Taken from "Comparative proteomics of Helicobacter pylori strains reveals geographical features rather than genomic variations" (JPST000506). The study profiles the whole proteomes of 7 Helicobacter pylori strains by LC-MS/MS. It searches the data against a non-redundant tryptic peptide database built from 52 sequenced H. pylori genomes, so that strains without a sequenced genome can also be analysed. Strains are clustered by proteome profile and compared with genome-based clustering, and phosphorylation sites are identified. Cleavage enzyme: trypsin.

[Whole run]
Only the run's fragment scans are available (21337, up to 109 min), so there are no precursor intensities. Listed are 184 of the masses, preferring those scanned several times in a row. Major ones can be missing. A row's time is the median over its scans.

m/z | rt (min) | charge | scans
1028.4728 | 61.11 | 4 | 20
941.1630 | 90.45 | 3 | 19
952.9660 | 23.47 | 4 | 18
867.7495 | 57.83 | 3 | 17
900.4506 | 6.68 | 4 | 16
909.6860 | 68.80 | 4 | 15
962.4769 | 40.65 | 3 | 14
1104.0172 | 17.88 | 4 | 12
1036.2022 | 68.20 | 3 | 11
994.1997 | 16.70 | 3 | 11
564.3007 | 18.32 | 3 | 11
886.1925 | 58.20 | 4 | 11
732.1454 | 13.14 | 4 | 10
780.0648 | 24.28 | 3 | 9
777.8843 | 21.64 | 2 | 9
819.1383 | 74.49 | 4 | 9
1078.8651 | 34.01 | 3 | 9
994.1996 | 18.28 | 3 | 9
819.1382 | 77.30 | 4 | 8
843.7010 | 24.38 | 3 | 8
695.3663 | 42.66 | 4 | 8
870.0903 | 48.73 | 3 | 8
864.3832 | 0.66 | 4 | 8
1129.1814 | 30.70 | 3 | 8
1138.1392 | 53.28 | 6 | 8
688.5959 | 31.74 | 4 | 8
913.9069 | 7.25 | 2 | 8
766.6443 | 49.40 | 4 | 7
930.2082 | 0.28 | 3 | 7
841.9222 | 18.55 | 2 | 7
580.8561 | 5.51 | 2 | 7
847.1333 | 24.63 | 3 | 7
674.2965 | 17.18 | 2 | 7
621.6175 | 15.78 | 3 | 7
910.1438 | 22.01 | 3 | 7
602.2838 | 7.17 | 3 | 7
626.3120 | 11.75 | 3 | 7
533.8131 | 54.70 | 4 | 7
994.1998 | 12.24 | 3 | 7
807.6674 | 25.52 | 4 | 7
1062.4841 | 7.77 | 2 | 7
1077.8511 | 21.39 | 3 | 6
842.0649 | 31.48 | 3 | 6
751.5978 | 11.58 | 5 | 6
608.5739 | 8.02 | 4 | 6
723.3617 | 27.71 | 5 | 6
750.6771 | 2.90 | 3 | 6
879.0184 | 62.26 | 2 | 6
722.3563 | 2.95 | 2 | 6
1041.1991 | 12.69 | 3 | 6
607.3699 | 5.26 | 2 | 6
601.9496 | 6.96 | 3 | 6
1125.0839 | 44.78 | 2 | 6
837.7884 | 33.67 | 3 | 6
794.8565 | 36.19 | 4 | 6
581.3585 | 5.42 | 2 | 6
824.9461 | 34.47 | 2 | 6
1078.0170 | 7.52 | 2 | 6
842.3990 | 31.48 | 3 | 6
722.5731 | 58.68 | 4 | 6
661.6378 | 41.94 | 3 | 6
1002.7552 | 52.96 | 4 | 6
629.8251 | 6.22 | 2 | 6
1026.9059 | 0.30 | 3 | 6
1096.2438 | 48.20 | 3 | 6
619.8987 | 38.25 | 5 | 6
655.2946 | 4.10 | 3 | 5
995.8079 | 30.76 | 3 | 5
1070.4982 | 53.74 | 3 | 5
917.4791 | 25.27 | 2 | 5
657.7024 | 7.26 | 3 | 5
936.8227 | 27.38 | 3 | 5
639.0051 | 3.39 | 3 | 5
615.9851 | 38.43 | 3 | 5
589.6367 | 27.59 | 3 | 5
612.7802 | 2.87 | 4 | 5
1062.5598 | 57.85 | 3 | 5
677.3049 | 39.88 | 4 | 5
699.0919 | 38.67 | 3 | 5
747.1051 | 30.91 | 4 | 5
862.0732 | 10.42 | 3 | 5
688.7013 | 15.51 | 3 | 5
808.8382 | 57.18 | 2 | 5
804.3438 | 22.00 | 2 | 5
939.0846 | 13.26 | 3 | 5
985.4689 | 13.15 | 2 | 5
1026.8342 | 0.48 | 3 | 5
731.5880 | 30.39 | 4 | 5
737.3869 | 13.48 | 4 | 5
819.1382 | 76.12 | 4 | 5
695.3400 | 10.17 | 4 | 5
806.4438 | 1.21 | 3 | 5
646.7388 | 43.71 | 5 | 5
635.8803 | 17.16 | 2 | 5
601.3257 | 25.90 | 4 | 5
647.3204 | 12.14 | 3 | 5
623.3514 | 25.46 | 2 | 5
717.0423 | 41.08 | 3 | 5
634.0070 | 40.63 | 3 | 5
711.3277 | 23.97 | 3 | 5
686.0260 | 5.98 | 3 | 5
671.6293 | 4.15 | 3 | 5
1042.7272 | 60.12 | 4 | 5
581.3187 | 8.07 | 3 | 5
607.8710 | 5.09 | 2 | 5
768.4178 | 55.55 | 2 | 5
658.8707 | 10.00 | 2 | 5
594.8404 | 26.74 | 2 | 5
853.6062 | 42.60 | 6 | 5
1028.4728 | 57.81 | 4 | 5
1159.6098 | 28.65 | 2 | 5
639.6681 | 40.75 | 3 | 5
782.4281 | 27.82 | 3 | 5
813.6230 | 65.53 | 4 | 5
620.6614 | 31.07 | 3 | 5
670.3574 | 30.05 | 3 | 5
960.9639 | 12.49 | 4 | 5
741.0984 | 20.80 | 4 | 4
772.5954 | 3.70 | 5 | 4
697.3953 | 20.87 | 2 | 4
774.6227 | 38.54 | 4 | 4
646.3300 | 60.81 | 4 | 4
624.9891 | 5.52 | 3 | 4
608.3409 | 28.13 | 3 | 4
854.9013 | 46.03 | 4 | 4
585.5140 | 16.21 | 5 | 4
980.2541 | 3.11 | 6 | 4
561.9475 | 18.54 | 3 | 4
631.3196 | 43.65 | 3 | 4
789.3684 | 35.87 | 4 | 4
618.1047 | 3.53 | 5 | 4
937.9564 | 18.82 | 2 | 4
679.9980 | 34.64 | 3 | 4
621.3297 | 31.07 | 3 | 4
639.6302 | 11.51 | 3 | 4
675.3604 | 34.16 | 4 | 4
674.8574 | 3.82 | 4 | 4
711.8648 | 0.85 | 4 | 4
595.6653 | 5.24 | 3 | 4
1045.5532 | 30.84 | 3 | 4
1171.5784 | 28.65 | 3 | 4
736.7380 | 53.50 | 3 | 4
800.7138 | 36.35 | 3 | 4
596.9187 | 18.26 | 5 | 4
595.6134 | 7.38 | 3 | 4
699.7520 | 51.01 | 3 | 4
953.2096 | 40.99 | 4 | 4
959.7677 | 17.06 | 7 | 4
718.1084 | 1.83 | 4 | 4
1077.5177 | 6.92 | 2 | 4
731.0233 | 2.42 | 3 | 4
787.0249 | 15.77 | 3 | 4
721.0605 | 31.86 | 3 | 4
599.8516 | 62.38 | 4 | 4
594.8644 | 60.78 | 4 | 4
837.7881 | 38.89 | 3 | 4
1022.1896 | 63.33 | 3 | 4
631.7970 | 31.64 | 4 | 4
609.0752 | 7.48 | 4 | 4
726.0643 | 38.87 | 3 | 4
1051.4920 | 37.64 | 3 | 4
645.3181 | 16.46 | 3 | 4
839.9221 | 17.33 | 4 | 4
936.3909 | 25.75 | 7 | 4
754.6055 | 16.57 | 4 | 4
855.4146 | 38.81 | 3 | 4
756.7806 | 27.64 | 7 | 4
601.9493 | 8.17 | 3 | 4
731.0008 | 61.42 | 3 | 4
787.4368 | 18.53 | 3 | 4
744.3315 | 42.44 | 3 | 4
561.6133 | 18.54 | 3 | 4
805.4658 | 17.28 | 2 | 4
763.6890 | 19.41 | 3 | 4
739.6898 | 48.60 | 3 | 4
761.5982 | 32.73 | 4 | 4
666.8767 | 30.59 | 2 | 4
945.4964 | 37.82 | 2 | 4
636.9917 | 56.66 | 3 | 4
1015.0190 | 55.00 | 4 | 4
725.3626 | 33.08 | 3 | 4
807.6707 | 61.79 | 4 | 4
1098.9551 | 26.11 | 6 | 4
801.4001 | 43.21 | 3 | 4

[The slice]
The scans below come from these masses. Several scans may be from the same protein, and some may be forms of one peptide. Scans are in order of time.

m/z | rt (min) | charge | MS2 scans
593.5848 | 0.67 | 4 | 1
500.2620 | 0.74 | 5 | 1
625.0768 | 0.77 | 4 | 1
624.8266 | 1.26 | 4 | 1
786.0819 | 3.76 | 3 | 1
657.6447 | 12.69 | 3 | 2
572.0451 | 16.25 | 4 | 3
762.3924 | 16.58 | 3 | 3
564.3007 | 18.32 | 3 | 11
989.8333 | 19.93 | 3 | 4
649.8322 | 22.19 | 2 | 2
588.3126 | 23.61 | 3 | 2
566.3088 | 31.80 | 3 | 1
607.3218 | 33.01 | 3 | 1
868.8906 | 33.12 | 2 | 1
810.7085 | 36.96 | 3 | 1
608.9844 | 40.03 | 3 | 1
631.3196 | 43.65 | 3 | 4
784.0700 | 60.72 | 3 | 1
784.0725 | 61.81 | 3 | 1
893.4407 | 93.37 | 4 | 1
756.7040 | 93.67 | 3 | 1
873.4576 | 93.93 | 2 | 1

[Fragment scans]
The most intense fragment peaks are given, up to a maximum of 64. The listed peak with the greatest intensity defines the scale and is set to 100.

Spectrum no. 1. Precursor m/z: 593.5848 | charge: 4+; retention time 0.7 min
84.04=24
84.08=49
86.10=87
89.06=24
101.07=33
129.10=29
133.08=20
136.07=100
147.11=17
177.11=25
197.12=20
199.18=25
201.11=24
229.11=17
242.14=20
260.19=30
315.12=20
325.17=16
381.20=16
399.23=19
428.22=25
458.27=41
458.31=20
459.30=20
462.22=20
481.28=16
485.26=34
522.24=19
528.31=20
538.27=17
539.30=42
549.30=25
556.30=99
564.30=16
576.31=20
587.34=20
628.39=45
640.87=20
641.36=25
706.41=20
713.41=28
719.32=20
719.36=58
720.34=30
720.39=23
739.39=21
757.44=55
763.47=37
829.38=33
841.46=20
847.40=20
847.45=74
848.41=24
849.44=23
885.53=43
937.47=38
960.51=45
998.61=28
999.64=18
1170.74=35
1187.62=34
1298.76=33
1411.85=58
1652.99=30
Fragment ions: [(556.30, "b5"), (86.10, "imm L/I"), (847.45, "b7"), (719.36, "b6"), (1411.85, "y13"), (757.44, "y7"), (84.08, "imm K-17"), (960.51, "b8"), (628.39, "y6"), (885.53, "y8"), (485.26, "b4"), (1298.76, "y12"), (1652.99, "y15"), (260.19, "y2"), (998.61, "y9"), (641.36, "y12-17^2"), (458.31, "y4"), (640.87, "y12-18^2")]
Suggested sequence: KINEAYQILQTALKEGLPTLK
Confidence: 90%
Source protein: a variant or close relative of Adhesin-binding fucosylated histo-blood group antigen (babB, Q7WV77)

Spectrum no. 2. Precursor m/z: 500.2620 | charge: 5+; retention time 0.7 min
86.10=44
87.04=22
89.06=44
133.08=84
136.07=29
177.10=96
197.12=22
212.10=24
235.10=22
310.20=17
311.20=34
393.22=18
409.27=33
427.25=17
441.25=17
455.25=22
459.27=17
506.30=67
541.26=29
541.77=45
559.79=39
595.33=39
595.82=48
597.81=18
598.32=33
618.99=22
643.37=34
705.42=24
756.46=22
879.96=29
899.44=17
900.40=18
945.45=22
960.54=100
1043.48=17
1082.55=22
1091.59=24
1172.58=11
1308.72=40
Fragment ions: [(506.30, "y4"), (595.82, "y10^2"), (86.10, "imm L/I"), (643.37, "y5"), (136.07, "imm Y"), (541.26, "b9^2"), (197.12, "y3^2"), (393.22, "y3"), (597.81, "b10^2")]
Suggested sequence: VPVIYEENHLLPM[Oxidation]GFVHLAFR
Confidence: 90%
Source protein: a variant or close relative of Insulinase family protein (HG562_03620, A0AAE7TSN3)

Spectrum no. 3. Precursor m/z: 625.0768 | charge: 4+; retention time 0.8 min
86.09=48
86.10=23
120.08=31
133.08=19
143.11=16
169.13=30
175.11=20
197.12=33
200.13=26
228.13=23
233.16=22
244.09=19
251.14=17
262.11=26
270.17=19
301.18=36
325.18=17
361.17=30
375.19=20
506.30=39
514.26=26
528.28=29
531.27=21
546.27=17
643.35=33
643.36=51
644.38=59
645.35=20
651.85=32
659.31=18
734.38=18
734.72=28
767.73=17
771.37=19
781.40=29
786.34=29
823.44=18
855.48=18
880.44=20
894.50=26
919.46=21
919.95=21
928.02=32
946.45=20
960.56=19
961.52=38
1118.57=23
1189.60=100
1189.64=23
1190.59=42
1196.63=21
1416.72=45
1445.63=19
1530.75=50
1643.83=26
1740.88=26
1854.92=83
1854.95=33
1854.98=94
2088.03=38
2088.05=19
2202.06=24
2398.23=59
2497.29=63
Same neutral mass as scan 2, at another charge and at about the same time. The peaks in common include scan 2's y3^2, y4 and y5.
Fragment ions: [(2497.29, "parent"), (2398.23, "y20"), (643.36, "y5"), (506.30, "y4"), (1854.95, "b16"), (197.12, "y3^2"), (734.72, "y18^3"), (919.46, "b16-17^2"), (645.35, "b11-18^2"), (2088.05, "b18-17"), (767.73, "y19^3")]
Suggested sequence: VPVIYEENHLLPM[Oxidation]GFVHLAFR
Confidence: 90%
Source protein: a variant or close relative of Insulinase family protein (HG562_03620, A0AAE7TSN3)

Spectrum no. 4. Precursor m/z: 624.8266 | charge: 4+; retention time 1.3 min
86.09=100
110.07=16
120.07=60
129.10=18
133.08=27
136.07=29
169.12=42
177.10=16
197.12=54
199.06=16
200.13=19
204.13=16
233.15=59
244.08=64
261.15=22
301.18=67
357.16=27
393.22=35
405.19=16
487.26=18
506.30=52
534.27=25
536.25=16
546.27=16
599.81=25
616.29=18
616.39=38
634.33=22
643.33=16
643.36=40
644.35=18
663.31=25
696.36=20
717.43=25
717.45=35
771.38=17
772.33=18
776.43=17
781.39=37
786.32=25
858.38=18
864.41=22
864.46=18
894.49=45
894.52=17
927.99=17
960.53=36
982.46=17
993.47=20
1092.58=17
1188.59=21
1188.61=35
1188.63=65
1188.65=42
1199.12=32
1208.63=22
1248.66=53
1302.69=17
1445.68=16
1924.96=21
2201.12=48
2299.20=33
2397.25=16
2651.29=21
Fragment ions: [(86.09, "imm L/I"), (1188.63, "y10"), (197.12, "y3^2"), (643.36, "y5"), (960.53, "y8"), (2299.20, "y19"), (696.36, "y17^3"), (776.43, "y13^2")]
Suggested sequence: VPVIYEENHLLPMGFIHLAFR with an M+1 precursor
Confidence: 55%
Next best: VPVIYEEN[Deamidated]HLLPMGFIHLAFR 10%
Deamidation and a 13C precursor both add about 1 Da.
Source protein: Insulinase family protein (HG562_03620, A0AAE7TSN3), if the peptide is right

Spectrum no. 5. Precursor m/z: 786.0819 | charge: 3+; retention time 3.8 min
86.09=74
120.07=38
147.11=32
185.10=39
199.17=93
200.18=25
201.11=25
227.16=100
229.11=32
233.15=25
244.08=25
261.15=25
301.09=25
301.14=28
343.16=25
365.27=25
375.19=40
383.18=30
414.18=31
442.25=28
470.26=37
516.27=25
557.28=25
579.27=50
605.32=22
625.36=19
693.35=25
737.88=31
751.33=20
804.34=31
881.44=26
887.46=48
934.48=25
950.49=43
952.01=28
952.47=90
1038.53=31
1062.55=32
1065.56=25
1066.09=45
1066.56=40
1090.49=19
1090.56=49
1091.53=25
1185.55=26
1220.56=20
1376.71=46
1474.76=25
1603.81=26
Fragment ions: [(86.09, "imm L/I"), (887.46, "y17^2"), (737.88, "y14^2"), (1603.81, "y15"), (1474.76, "y14"), (261.15, "y2")]
Suggested sequence: LLIDQGIEVTALHFNIGFGGNK
Confidence: 90%
Source protein: ATP-binding protein (F7209_03265, A0ABD6HI13)

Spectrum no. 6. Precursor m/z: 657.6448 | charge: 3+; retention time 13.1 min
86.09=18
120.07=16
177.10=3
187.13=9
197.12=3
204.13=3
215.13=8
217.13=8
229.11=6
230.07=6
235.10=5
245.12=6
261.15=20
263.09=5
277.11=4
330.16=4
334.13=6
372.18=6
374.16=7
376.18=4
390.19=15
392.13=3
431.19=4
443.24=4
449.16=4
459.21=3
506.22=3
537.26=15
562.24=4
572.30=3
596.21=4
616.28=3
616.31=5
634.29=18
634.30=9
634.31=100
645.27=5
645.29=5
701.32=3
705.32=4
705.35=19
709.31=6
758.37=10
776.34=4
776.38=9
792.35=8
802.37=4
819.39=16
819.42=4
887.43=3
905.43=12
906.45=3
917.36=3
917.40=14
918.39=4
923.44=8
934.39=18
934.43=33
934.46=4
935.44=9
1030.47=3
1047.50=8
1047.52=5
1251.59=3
Fragment ions: [(634.31, "y6"), (934.43, "y9"), (705.35, "y7"), (819.39, "y8"), (390.19, "y4"), (537.26, "y5"), (917.40, "y9-17"), (905.43, "b8-18"), (758.37, "b7-18"), (776.38, "b7"), (923.44, "b8"), (372.18, "y4-18"), (616.31, "y6-18"), (1047.52, "y10"), (443.24, "b4"), (449.16, "int. DFEG"), (802.37, "y8-17"), (431.19, "int. PFEG"), (459.21, "y9-17^2"), (1030.47, "y10-17"), (1251.59, "y12"), (572.30, "b5-18")]
Suggested sequence: LTIDFEGFIDNAPFEGGK with an M+1 precursor
Confidence: 90%
Source protein: Trigger factor (tig, P56420)

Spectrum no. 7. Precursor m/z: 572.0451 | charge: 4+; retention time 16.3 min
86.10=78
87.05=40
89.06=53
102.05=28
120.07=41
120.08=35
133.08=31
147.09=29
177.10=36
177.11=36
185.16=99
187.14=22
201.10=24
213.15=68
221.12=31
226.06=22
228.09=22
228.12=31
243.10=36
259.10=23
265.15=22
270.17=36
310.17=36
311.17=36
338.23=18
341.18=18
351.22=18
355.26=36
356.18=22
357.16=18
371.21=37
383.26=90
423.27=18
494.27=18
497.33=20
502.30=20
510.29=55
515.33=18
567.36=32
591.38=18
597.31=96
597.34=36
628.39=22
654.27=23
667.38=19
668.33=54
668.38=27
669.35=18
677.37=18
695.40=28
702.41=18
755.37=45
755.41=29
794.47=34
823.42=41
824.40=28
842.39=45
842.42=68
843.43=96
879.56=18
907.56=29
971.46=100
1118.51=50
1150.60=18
Fragment ions: [(971.46, "y9"), (86.10, "imm L/I"), (842.42, "y8"), (510.29, "y4"), (311.17, "b3-18"), (102.05, "imm E"), (824.40, "y8-18"), (423.27, "y3")]
Suggested sequence: TINIINTVLGQFESSASSLYK
Confidence: 60%
Source protein: Outer membrane protein (EGM89_03375, A0AB74KM56), if the peptide is right

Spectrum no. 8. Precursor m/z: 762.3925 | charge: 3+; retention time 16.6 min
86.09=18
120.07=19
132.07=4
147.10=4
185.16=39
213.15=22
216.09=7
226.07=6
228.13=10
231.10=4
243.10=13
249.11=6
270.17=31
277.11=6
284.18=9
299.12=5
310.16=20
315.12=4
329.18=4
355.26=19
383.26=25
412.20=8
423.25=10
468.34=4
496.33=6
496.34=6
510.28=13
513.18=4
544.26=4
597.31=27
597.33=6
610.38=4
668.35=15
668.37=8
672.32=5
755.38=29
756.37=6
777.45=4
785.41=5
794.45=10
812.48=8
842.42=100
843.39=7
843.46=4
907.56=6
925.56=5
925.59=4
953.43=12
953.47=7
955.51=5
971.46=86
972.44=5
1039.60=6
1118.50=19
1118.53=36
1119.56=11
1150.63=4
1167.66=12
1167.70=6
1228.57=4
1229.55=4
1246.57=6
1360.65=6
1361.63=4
Fragment ions: [(842.42, "y8"), (971.46, "y9"), (1118.53, "y10"), (755.38, "y7"), (86.09, "imm L/I"), (510.28, "y4"), (1167.66, "b11"), (423.25, "y3"), (668.37, "y6"), (953.47, "y9-18"), (1246.57, "y11"), (1039.60, "b10"), (597.33, "y5"), (329.18, "b3"), (1150.63, "b11-17"), (1228.57, "y11-18"), (1229.55, "y11-17")]
Suggested sequence: TINIINTVLGQFESSASSLYK
Confidence: 90%
Source protein: Outer membrane protein (EGM89_03375, A0AB74KM56)

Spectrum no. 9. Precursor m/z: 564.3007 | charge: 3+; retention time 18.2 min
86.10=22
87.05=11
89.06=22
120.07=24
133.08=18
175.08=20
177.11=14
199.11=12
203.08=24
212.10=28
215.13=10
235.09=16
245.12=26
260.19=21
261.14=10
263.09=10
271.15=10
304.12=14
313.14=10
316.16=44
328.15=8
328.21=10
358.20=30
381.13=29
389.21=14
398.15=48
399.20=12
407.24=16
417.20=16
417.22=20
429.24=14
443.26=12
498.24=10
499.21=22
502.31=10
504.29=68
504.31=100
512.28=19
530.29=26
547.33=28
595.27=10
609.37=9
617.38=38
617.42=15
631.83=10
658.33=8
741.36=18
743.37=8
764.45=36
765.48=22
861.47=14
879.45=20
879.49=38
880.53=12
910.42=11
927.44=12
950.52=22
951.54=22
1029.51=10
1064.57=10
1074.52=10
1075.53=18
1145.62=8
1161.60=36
Fragment ions: [(504.31, "y4"), (316.16, "b3"), (617.38, "y5"), (879.49, "y7"), (764.45, "y6"), (1161.60, "y10"), (530.29, "b5"), (86.10, "imm L/I"), (950.52, "y8"), (260.19, "y2"), (512.28, "b5-18"), (861.47, "y7-18"), (429.24, "b4"), (927.44, "b9"), (910.42, "b9-17"), (631.83, "y11^2"), (1064.57, "y9"), (1074.52, "b10")]
Suggested sequence: MAIITPNADFLPFLK
Confidence: 90%
Source protein: Exonuclease (BB406_02175, A0AAE5NZJ4)

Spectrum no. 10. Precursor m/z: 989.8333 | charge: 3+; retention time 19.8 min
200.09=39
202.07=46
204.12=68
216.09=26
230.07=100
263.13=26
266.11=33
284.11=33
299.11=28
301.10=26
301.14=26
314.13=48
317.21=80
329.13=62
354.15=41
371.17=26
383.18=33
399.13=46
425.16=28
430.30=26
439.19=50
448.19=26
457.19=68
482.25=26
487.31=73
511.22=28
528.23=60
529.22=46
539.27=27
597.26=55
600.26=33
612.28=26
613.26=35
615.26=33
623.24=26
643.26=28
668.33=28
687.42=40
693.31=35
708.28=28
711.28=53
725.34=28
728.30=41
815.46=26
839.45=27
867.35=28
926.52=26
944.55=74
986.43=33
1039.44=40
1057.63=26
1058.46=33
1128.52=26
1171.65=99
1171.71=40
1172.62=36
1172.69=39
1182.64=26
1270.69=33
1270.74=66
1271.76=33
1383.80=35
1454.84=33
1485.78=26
Fragment ions: [(1171.65, "y11"), (317.21, "y3"), (944.55, "y9"), (487.31, "y5"), (1270.74, "y12"), (687.42, "y7"), (1383.80, "y13"), (1454.84, "y14"), (1270.69, "y24^2"), (1057.63, "y10"), (430.30, "y4"), (926.52, "y9-18")]
Suggested sequence: NNAQPPQQNAQPPQALVNLEQSLGILGK
Confidence: 90%
Source protein: a variant or close relative of Outer membrane protein (EGM89_03375, A0AB74KM56)

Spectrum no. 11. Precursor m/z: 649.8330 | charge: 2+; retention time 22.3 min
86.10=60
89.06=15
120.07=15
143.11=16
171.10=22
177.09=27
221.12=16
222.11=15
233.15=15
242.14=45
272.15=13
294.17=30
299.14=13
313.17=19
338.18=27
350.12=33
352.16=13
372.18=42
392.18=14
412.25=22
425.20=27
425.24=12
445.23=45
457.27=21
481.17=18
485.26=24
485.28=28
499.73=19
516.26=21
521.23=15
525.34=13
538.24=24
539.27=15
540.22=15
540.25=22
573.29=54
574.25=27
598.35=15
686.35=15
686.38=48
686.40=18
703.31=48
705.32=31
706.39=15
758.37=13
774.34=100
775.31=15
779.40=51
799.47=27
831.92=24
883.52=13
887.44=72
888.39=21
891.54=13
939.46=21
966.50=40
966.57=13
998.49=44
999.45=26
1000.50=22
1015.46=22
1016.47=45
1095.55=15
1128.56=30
Fragment ions: [(774.34, "y6"), (887.44, "y7"), (86.10, "imm L/I"), (703.31, "y5"), (1128.56, "y9"), (412.25, "b4"), (540.25, "y4"), (499.73, "y8-17^2"), (481.17, "int. AYDM"), (352.16, "y5^2"), (525.34, "b5")]
Suggested sequence: GIIQIAYDMFK
Confidence: 98%
Source protein: UvrABC system protein A (uvrA, P56474)

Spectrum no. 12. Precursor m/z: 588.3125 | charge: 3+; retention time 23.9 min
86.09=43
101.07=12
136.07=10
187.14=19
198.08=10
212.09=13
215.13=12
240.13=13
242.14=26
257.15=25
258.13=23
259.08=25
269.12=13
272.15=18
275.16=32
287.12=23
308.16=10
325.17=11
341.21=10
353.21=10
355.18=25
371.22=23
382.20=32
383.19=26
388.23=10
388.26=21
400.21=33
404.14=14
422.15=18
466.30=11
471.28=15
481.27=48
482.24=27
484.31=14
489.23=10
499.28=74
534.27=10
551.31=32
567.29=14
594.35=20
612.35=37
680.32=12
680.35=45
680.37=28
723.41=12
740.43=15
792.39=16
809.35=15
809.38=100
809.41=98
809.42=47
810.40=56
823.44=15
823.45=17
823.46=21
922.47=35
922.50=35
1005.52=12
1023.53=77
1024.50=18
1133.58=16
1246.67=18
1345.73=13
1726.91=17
Fragment ions: [(809.41, "y6"), (1023.53, "y8"), (499.28, "b5"), (809.42, "y14-17^2"), (922.50, "y7"), (400.21, "b4"), (551.31, "y4"), (382.20, "b4-18"), (680.37, "y5"), (383.19, "b4-17"), (823.46, "b8-18"), (388.26, "y3"), (1246.67, "y10-18"), (792.39, "y6-17"), (1133.58, "y9-18"), (740.43, "b7"), (567.29, "y9-18^2"), (269.12, "b3-18"), (1345.73, "y11-18"), (723.41, "b7-17"), (1005.52, "y8-18")]
Suggested sequence: QGTLVLQTIEEYLQK
Confidence: 90%

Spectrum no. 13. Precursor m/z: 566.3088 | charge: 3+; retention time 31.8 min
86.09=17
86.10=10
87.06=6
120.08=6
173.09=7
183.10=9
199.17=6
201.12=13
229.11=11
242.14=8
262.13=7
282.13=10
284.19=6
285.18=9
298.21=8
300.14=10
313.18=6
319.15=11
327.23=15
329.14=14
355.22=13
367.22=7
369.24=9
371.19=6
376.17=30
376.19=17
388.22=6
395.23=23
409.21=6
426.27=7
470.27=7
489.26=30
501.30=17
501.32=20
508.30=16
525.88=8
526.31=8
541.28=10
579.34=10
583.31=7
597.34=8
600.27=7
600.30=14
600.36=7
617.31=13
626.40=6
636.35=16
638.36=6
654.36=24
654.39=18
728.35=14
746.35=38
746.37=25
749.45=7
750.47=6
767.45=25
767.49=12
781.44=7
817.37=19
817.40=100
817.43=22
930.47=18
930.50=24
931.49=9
Fragment ions: [(817.40, "y8"), (746.37, "y7"), (930.50, "y9"), (395.23, "b4-18"), (654.39, "b7"), (376.19, "y4"), (600.30, "y6-17"), (728.35, "y7-18"), (201.12, "a2"), (579.34, "b6-18"), (526.31, "b5"), (749.45, "b8-18"), (409.21, "y8^2"), (371.19, "int. EQL")]
Suggested sequence: EVALLAGLIAEQLGGDK
Confidence: 90%
Source protein: Ribonuclease Y (rny, O25455)

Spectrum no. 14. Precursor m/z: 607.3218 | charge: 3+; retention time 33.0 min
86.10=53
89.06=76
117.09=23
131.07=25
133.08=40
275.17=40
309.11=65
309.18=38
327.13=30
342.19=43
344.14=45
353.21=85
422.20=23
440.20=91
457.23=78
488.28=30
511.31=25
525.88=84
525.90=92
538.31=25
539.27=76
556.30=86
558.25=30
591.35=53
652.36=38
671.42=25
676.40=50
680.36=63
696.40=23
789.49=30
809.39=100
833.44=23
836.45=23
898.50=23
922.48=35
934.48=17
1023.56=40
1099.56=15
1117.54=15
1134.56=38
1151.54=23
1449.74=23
Fragment ions: [(809.39, "y6"), (440.20, "b4-17"), (556.30, "b5"), (457.23, "b4"), (539.27, "b5-17"), (680.36, "y5"), (86.10, "imm L/I"), (275.17, "y2"), (1023.56, "y8"), (652.36, "b6-17"), (1134.56, "y9-17"), (922.48, "y7"), (327.13, "b3-17"), (898.50, "b8")]
Suggested sequence: [Carbamidomethyl]-QSALVLQTIEEYLQK
Confidence: 45%
Source protein: Exonuclease (BB406_02175, A0AAE5NZJ4), if the peptide is right

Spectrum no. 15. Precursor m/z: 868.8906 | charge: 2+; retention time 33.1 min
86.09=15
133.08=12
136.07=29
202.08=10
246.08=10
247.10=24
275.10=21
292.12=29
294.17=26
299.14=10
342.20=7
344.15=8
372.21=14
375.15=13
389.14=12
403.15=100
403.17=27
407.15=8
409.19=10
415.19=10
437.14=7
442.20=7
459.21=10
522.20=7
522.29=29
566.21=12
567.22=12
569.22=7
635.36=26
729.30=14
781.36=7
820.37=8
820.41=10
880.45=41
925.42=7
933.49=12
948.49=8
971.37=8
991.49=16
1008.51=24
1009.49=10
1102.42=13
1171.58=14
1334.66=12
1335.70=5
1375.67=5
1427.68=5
Fragment ions: [(880.45, "y7"), (136.07, "imm Y"), (522.29, "y4"), (403.17, "b3"), (635.36, "y5"), (1008.51, "y8"), (275.10, "b2"), (991.49, "y8-17"), (729.30, "b5"), (1171.58, "y9"), (1102.42, "b8"), (1334.66, "y10"), (971.37, "b7"), (342.20, "int. LLD")]
Suggested sequence: [Gln->pyro-Glu]-QYQYYQNMLLDFK
Confidence: 99%
Source protein: Restriction endonuclease subunit S (HGK51_03860, A0ABD7CC81)

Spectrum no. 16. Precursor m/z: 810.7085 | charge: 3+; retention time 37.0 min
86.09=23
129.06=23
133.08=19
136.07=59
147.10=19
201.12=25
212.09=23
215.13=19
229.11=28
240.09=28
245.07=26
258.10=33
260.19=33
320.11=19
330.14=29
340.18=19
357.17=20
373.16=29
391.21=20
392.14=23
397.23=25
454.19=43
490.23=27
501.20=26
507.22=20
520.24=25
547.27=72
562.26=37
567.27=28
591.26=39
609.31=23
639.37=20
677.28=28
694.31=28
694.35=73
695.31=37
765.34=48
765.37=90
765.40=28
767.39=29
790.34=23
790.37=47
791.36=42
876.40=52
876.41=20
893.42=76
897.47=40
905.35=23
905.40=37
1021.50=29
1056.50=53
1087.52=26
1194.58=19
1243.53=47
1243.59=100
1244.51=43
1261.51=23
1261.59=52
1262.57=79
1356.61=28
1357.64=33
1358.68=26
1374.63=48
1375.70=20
Fragment ions: [(765.37, "y7"), (893.42, "y8"), (694.35, "y6"), (547.27, "y5"), (1056.50, "y9"), (1261.59, "b10"), (1374.63, "b11"), (1243.53, "b10-18"), (454.19, "b4-18"), (1357.64, "b11-17"), (567.27, "b5-18"), (520.24, "y9-17^2"), (86.09, "imm L/I"), (392.14, "int. FED"), (876.41, "y8-17"), (357.17, "b3")]
Suggested sequence: EQVDIREFEDLYQAFGDDIK
Confidence: 90%
Source protein: Type-2 restriction enzyme (F7218_01905, A0A7K1NZ40)

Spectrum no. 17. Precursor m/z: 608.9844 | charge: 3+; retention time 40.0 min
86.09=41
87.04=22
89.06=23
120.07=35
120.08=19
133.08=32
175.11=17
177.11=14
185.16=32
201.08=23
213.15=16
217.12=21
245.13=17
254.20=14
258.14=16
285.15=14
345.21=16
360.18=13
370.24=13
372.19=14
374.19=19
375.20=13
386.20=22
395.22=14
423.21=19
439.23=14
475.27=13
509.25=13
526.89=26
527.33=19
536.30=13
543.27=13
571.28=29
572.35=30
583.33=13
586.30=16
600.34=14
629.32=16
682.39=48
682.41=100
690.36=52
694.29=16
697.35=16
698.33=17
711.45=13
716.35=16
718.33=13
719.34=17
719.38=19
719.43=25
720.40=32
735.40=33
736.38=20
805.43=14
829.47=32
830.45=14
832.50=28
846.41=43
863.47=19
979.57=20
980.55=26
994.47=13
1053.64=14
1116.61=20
Fragment ions: [(846.41, "b7"), (720.40, "y12^2"), (572.35, "y5"), (832.50, "y7"), (386.20, "b3"), (979.57, "y8"), (120.08, "imm F"), (439.23, "b4-18")]
Suggested sequence: [Carbamidomethyl]-INTANFQFLFNLGLR
Confidence: 40%
Source protein: Adhesin-binding fucosylated histo-blood group antigen (babB, Q7WV77), if the peptide is right

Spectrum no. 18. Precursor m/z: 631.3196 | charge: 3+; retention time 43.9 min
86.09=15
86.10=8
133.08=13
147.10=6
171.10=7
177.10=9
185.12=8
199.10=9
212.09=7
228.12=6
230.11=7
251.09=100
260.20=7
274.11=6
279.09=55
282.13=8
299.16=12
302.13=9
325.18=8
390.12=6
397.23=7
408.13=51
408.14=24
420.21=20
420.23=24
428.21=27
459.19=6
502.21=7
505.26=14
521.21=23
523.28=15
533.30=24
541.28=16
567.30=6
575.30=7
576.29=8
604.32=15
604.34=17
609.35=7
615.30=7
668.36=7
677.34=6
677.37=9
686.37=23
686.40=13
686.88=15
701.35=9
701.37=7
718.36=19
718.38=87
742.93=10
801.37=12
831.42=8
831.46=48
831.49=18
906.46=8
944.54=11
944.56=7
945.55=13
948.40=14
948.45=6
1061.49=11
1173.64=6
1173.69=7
Fragment ions: [(718.38, "y6"), (831.46, "y7"), (420.23, "y3"), (408.14, "b3"), (533.30, "y4"), (521.21, "b4"), (604.34, "y5"), (686.40, "y12^2"), (742.93, "y13^2"), (701.37, "y6-17"), (1173.69, "y10"), (944.56, "y8"), (260.20, "y2"), (390.12, "b3-18"), (948.45, "b8")]
Suggested sequence: DYELPTTQLLNALC[Carbamidomethyl]LK
Confidence: 75%

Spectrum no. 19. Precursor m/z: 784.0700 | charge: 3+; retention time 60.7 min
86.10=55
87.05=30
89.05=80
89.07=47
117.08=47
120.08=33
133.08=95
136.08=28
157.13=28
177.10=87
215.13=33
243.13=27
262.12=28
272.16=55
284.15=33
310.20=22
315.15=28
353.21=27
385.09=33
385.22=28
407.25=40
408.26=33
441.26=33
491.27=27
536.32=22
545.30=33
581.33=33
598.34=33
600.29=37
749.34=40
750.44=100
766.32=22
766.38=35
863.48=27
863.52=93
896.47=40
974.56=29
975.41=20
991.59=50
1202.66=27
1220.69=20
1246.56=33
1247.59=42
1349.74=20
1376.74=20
Fragment ions: [(750.44, "y6"), (863.52, "y7"), (272.16, "b3"), (991.59, "y8"), (120.08, "imm F"), (581.33, "b6-17"), (1246.56, "b12"), (974.56, "y8-17"), (1202.66, "y10-17"), (536.32, "y4")]
Suggested sequence: AISLNVDTSTEDLQITLEFLK
Confidence: 90%
Source protein: Insulinase family protein (HG562_03620, A0AAE7TSN3)

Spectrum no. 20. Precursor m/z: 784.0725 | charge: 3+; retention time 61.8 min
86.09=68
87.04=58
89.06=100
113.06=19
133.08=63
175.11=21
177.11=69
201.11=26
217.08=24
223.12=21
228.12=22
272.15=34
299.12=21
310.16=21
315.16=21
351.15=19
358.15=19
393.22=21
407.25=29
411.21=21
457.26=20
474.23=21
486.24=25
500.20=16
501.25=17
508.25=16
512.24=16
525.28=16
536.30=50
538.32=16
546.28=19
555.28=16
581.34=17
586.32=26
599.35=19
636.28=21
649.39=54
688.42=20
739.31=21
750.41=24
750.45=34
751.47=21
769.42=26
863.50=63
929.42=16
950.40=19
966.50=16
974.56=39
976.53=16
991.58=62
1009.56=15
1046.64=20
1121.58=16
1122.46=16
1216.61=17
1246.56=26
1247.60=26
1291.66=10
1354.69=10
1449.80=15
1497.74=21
Same precursor as scan 19. Recurring here: that scan's b12, y6 and y8.
Fragment ions: [(86.09, "imm L/I"), (991.58, "y8"), (649.39, "y5"), (536.30, "y4"), (974.56, "y8-17"), (750.45, "y6"), (1246.56, "b12"), (457.26, "int. ITLE"), (581.34, "b6-17"), (1449.80, "y12")]
Suggested sequence: AISLNVDTSTEDLQITLEFLK
Confidence: 90%
Source protein: Insulinase family protein (HG562_03620, A0AAE7TSN3)

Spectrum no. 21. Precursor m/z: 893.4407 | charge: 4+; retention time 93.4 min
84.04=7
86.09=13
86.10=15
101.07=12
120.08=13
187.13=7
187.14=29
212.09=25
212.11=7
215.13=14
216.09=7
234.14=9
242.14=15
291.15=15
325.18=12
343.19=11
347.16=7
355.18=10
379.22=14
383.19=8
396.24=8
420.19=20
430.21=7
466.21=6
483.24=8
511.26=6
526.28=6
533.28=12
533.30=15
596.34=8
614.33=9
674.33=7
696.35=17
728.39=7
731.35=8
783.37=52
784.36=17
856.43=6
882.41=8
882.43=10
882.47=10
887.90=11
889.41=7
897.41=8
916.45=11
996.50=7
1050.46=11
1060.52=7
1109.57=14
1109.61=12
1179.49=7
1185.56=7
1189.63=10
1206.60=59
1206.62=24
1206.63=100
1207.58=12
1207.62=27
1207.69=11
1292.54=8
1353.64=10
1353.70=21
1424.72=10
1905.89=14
Fragment ions: [(1206.63, "y11"), (783.37, "y7"), (1353.70, "y12"), (696.35, "y6"), (86.10, "imm L/I"), (533.30, "y5"), (1905.89, "b18"), (1109.57, "y10"), (120.08, "imm F"), (325.18, "b3-18"), (101.07, "imm Q"), (343.19, "b3"), (887.90, "b17-18^2"), (882.43, "y8"), (1424.72, "y13"), (614.33, "b6"), (383.19, "y7-18^2"), (596.34, "b6-18"), (728.39, "b7"), (856.43, "b8")]
Suggested sequence: TLQSALNQGDFKDESSAILQAFPNLVSYIEGSK
Confidence: 90%
Source protein: Bifunctional enzyme IspD/IspF (ispDF, A0A7K1NYU4)

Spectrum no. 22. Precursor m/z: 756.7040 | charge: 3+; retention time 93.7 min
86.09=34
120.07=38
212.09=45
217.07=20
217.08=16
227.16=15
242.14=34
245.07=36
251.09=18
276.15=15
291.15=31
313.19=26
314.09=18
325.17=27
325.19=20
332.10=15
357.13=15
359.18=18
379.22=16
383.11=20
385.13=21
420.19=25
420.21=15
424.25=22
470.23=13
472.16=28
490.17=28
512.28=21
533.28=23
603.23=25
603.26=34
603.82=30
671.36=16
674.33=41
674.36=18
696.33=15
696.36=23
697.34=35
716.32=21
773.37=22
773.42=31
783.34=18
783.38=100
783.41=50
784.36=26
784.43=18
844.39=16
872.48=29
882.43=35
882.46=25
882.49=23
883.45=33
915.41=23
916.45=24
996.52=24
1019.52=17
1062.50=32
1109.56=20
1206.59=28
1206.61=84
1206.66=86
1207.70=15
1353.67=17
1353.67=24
Against scan 21, the neutral mass is about 1302.64 Da lighter. Shared peaks include that scan's y5, y6, y7, y10, y11 and y12. Shifted by that mass: scan 21's b18 to 603.26 (b6 here).
Fragment ions: [(783.38, "y7"), (1206.66, "y11"), (603.26, "b6"), (86.09, "imm L/I"), (1062.50, "b10"), (603.82, "y11^2"), (490.17, "b5"), (472.16, "b5-18"), (313.19, "int. LQA"), (882.46, "y8"), (1353.67, "y12"), (533.28, "y5"), (696.36, "y6"), (1109.56, "y10"), (217.08, "a2"), (844.39, "b8"), (420.21, "y4")]
Suggested sequence: DESSAILQAFPNLVSYIEGSK
Confidence: 90%
Source protein: Bifunctional enzyme IspD/IspF (ispDF, A0A7K1NYU4)

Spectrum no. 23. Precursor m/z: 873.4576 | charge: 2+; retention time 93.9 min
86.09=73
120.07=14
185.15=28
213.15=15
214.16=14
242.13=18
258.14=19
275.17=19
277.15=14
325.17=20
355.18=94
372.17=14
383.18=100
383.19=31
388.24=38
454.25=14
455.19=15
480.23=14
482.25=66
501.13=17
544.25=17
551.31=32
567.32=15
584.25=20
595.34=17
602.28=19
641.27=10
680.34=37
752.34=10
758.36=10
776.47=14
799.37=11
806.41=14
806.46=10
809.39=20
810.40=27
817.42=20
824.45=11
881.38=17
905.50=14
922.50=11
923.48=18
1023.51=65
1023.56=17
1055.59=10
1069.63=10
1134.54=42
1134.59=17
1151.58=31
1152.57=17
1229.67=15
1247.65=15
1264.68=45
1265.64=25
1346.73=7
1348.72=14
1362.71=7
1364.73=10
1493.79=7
Fragment ions: none
Suggested sequence: no reliable match

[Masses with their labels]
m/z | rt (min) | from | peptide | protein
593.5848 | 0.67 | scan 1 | KINEAYQILQTALKEGLPTLK | a variant or close relative of babB
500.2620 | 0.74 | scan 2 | VPVIYEENHLLPM[Oxidation]GFVHLAFR | a variant or close relative of Insulinase family protein (A0AAE7TSN3)
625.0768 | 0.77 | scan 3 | VPVIYEENHLLPM[Oxidation]GFVHLAFR | a variant or close relative of Insulinase family protein (A0AAE7TSN3)
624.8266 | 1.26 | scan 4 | VPVIYEENHLLPMGFIHLAFR with an M+1 precursor (uncertain) | Insulinase family protein (A0AAE7TSN3), if the peptide is right
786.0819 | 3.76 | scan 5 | LLIDQGIEVTALHFNIGFGGNK | ATP-binding protein (A0ABD6HI13)
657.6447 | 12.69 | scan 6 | LTIDFEGFIDNAPFEGGK with an M+1 precursor | tig
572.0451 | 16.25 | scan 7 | TINIINTVLGQFESSASSLYK (uncertain) | Outer membrane protein (A0AB74KM56), if the peptide is right
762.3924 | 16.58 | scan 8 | TINIINTVLGQFESSASSLYK | Outer membrane protein (A0AB74KM56)
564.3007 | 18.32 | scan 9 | MAIITPNADFLPFLK | Exonuclease (A0AAE5NZJ4)
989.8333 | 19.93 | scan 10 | NNAQPPQQNAQPPQALVNLEQSLGILGK | a variant or close relative of Outer membrane protein (A0AB74KM56)
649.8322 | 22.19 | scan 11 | GIIQIAYDMFK | uvrA
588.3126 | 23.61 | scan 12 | QGTLVLQTIEEYLQK | -
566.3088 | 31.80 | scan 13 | EVALLAGLIAEQLGGDK | rny
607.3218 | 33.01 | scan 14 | [Carbamidomethyl]-QSALVLQTIEEYLQK (only a guess) | Exonuclease (A0AAE5NZJ4), if the peptide is right
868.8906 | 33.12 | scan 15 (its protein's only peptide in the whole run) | [Gln->pyro-Glu]-QYQYYQNMLLDFK | Restriction endonuclease subunit S (A0ABD7CC81) (rests on one peptide)
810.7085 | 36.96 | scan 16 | EQVDIREFEDLYQAFGDDIK | Type-2 restriction enzyme (A0A7K1NZ40)
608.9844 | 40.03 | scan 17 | [Carbamidomethyl]-INTANFQFLFNLGLR (only a guess) | babB, if the peptide is right
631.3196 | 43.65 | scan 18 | DYELPTTQLLNALC[Carbamidomethyl]LK (uncertain) | -
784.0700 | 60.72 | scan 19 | AISLNVDTSTEDLQITLEFLK | Insulinase family protein (A0AAE7TSN3)
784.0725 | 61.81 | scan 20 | AISLNVDTSTEDLQITLEFLK | Insulinase family protein (A0AAE7TSN3)
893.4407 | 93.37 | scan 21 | TLQSALNQGDFKDESSAILQAFPNLVSYIEGSK | ispDF
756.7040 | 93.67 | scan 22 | DESSAILQAFPNLVSYIEGSK | ispDF
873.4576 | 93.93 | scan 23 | not assigned | -

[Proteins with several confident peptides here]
- Scans 2, 3, 19 and 20: 2 peptides of Insulinase family protein (HG562_03620, A0AAE7TSN3) or of its close relatives. Scan 4 may belong here too.
- Scans 8 and 10: 2 peptides of Outer membrane protein (EGM89_03375, A0AB74KM56) or of its close relatives. Scan 7 may belong here too.
- Scans 21 and 22: 2 peptides of Bifunctional enzyme IspD/IspF (ispDF, A0A7K1NYU4). These scans cover residues 191-223 of its 406 residues.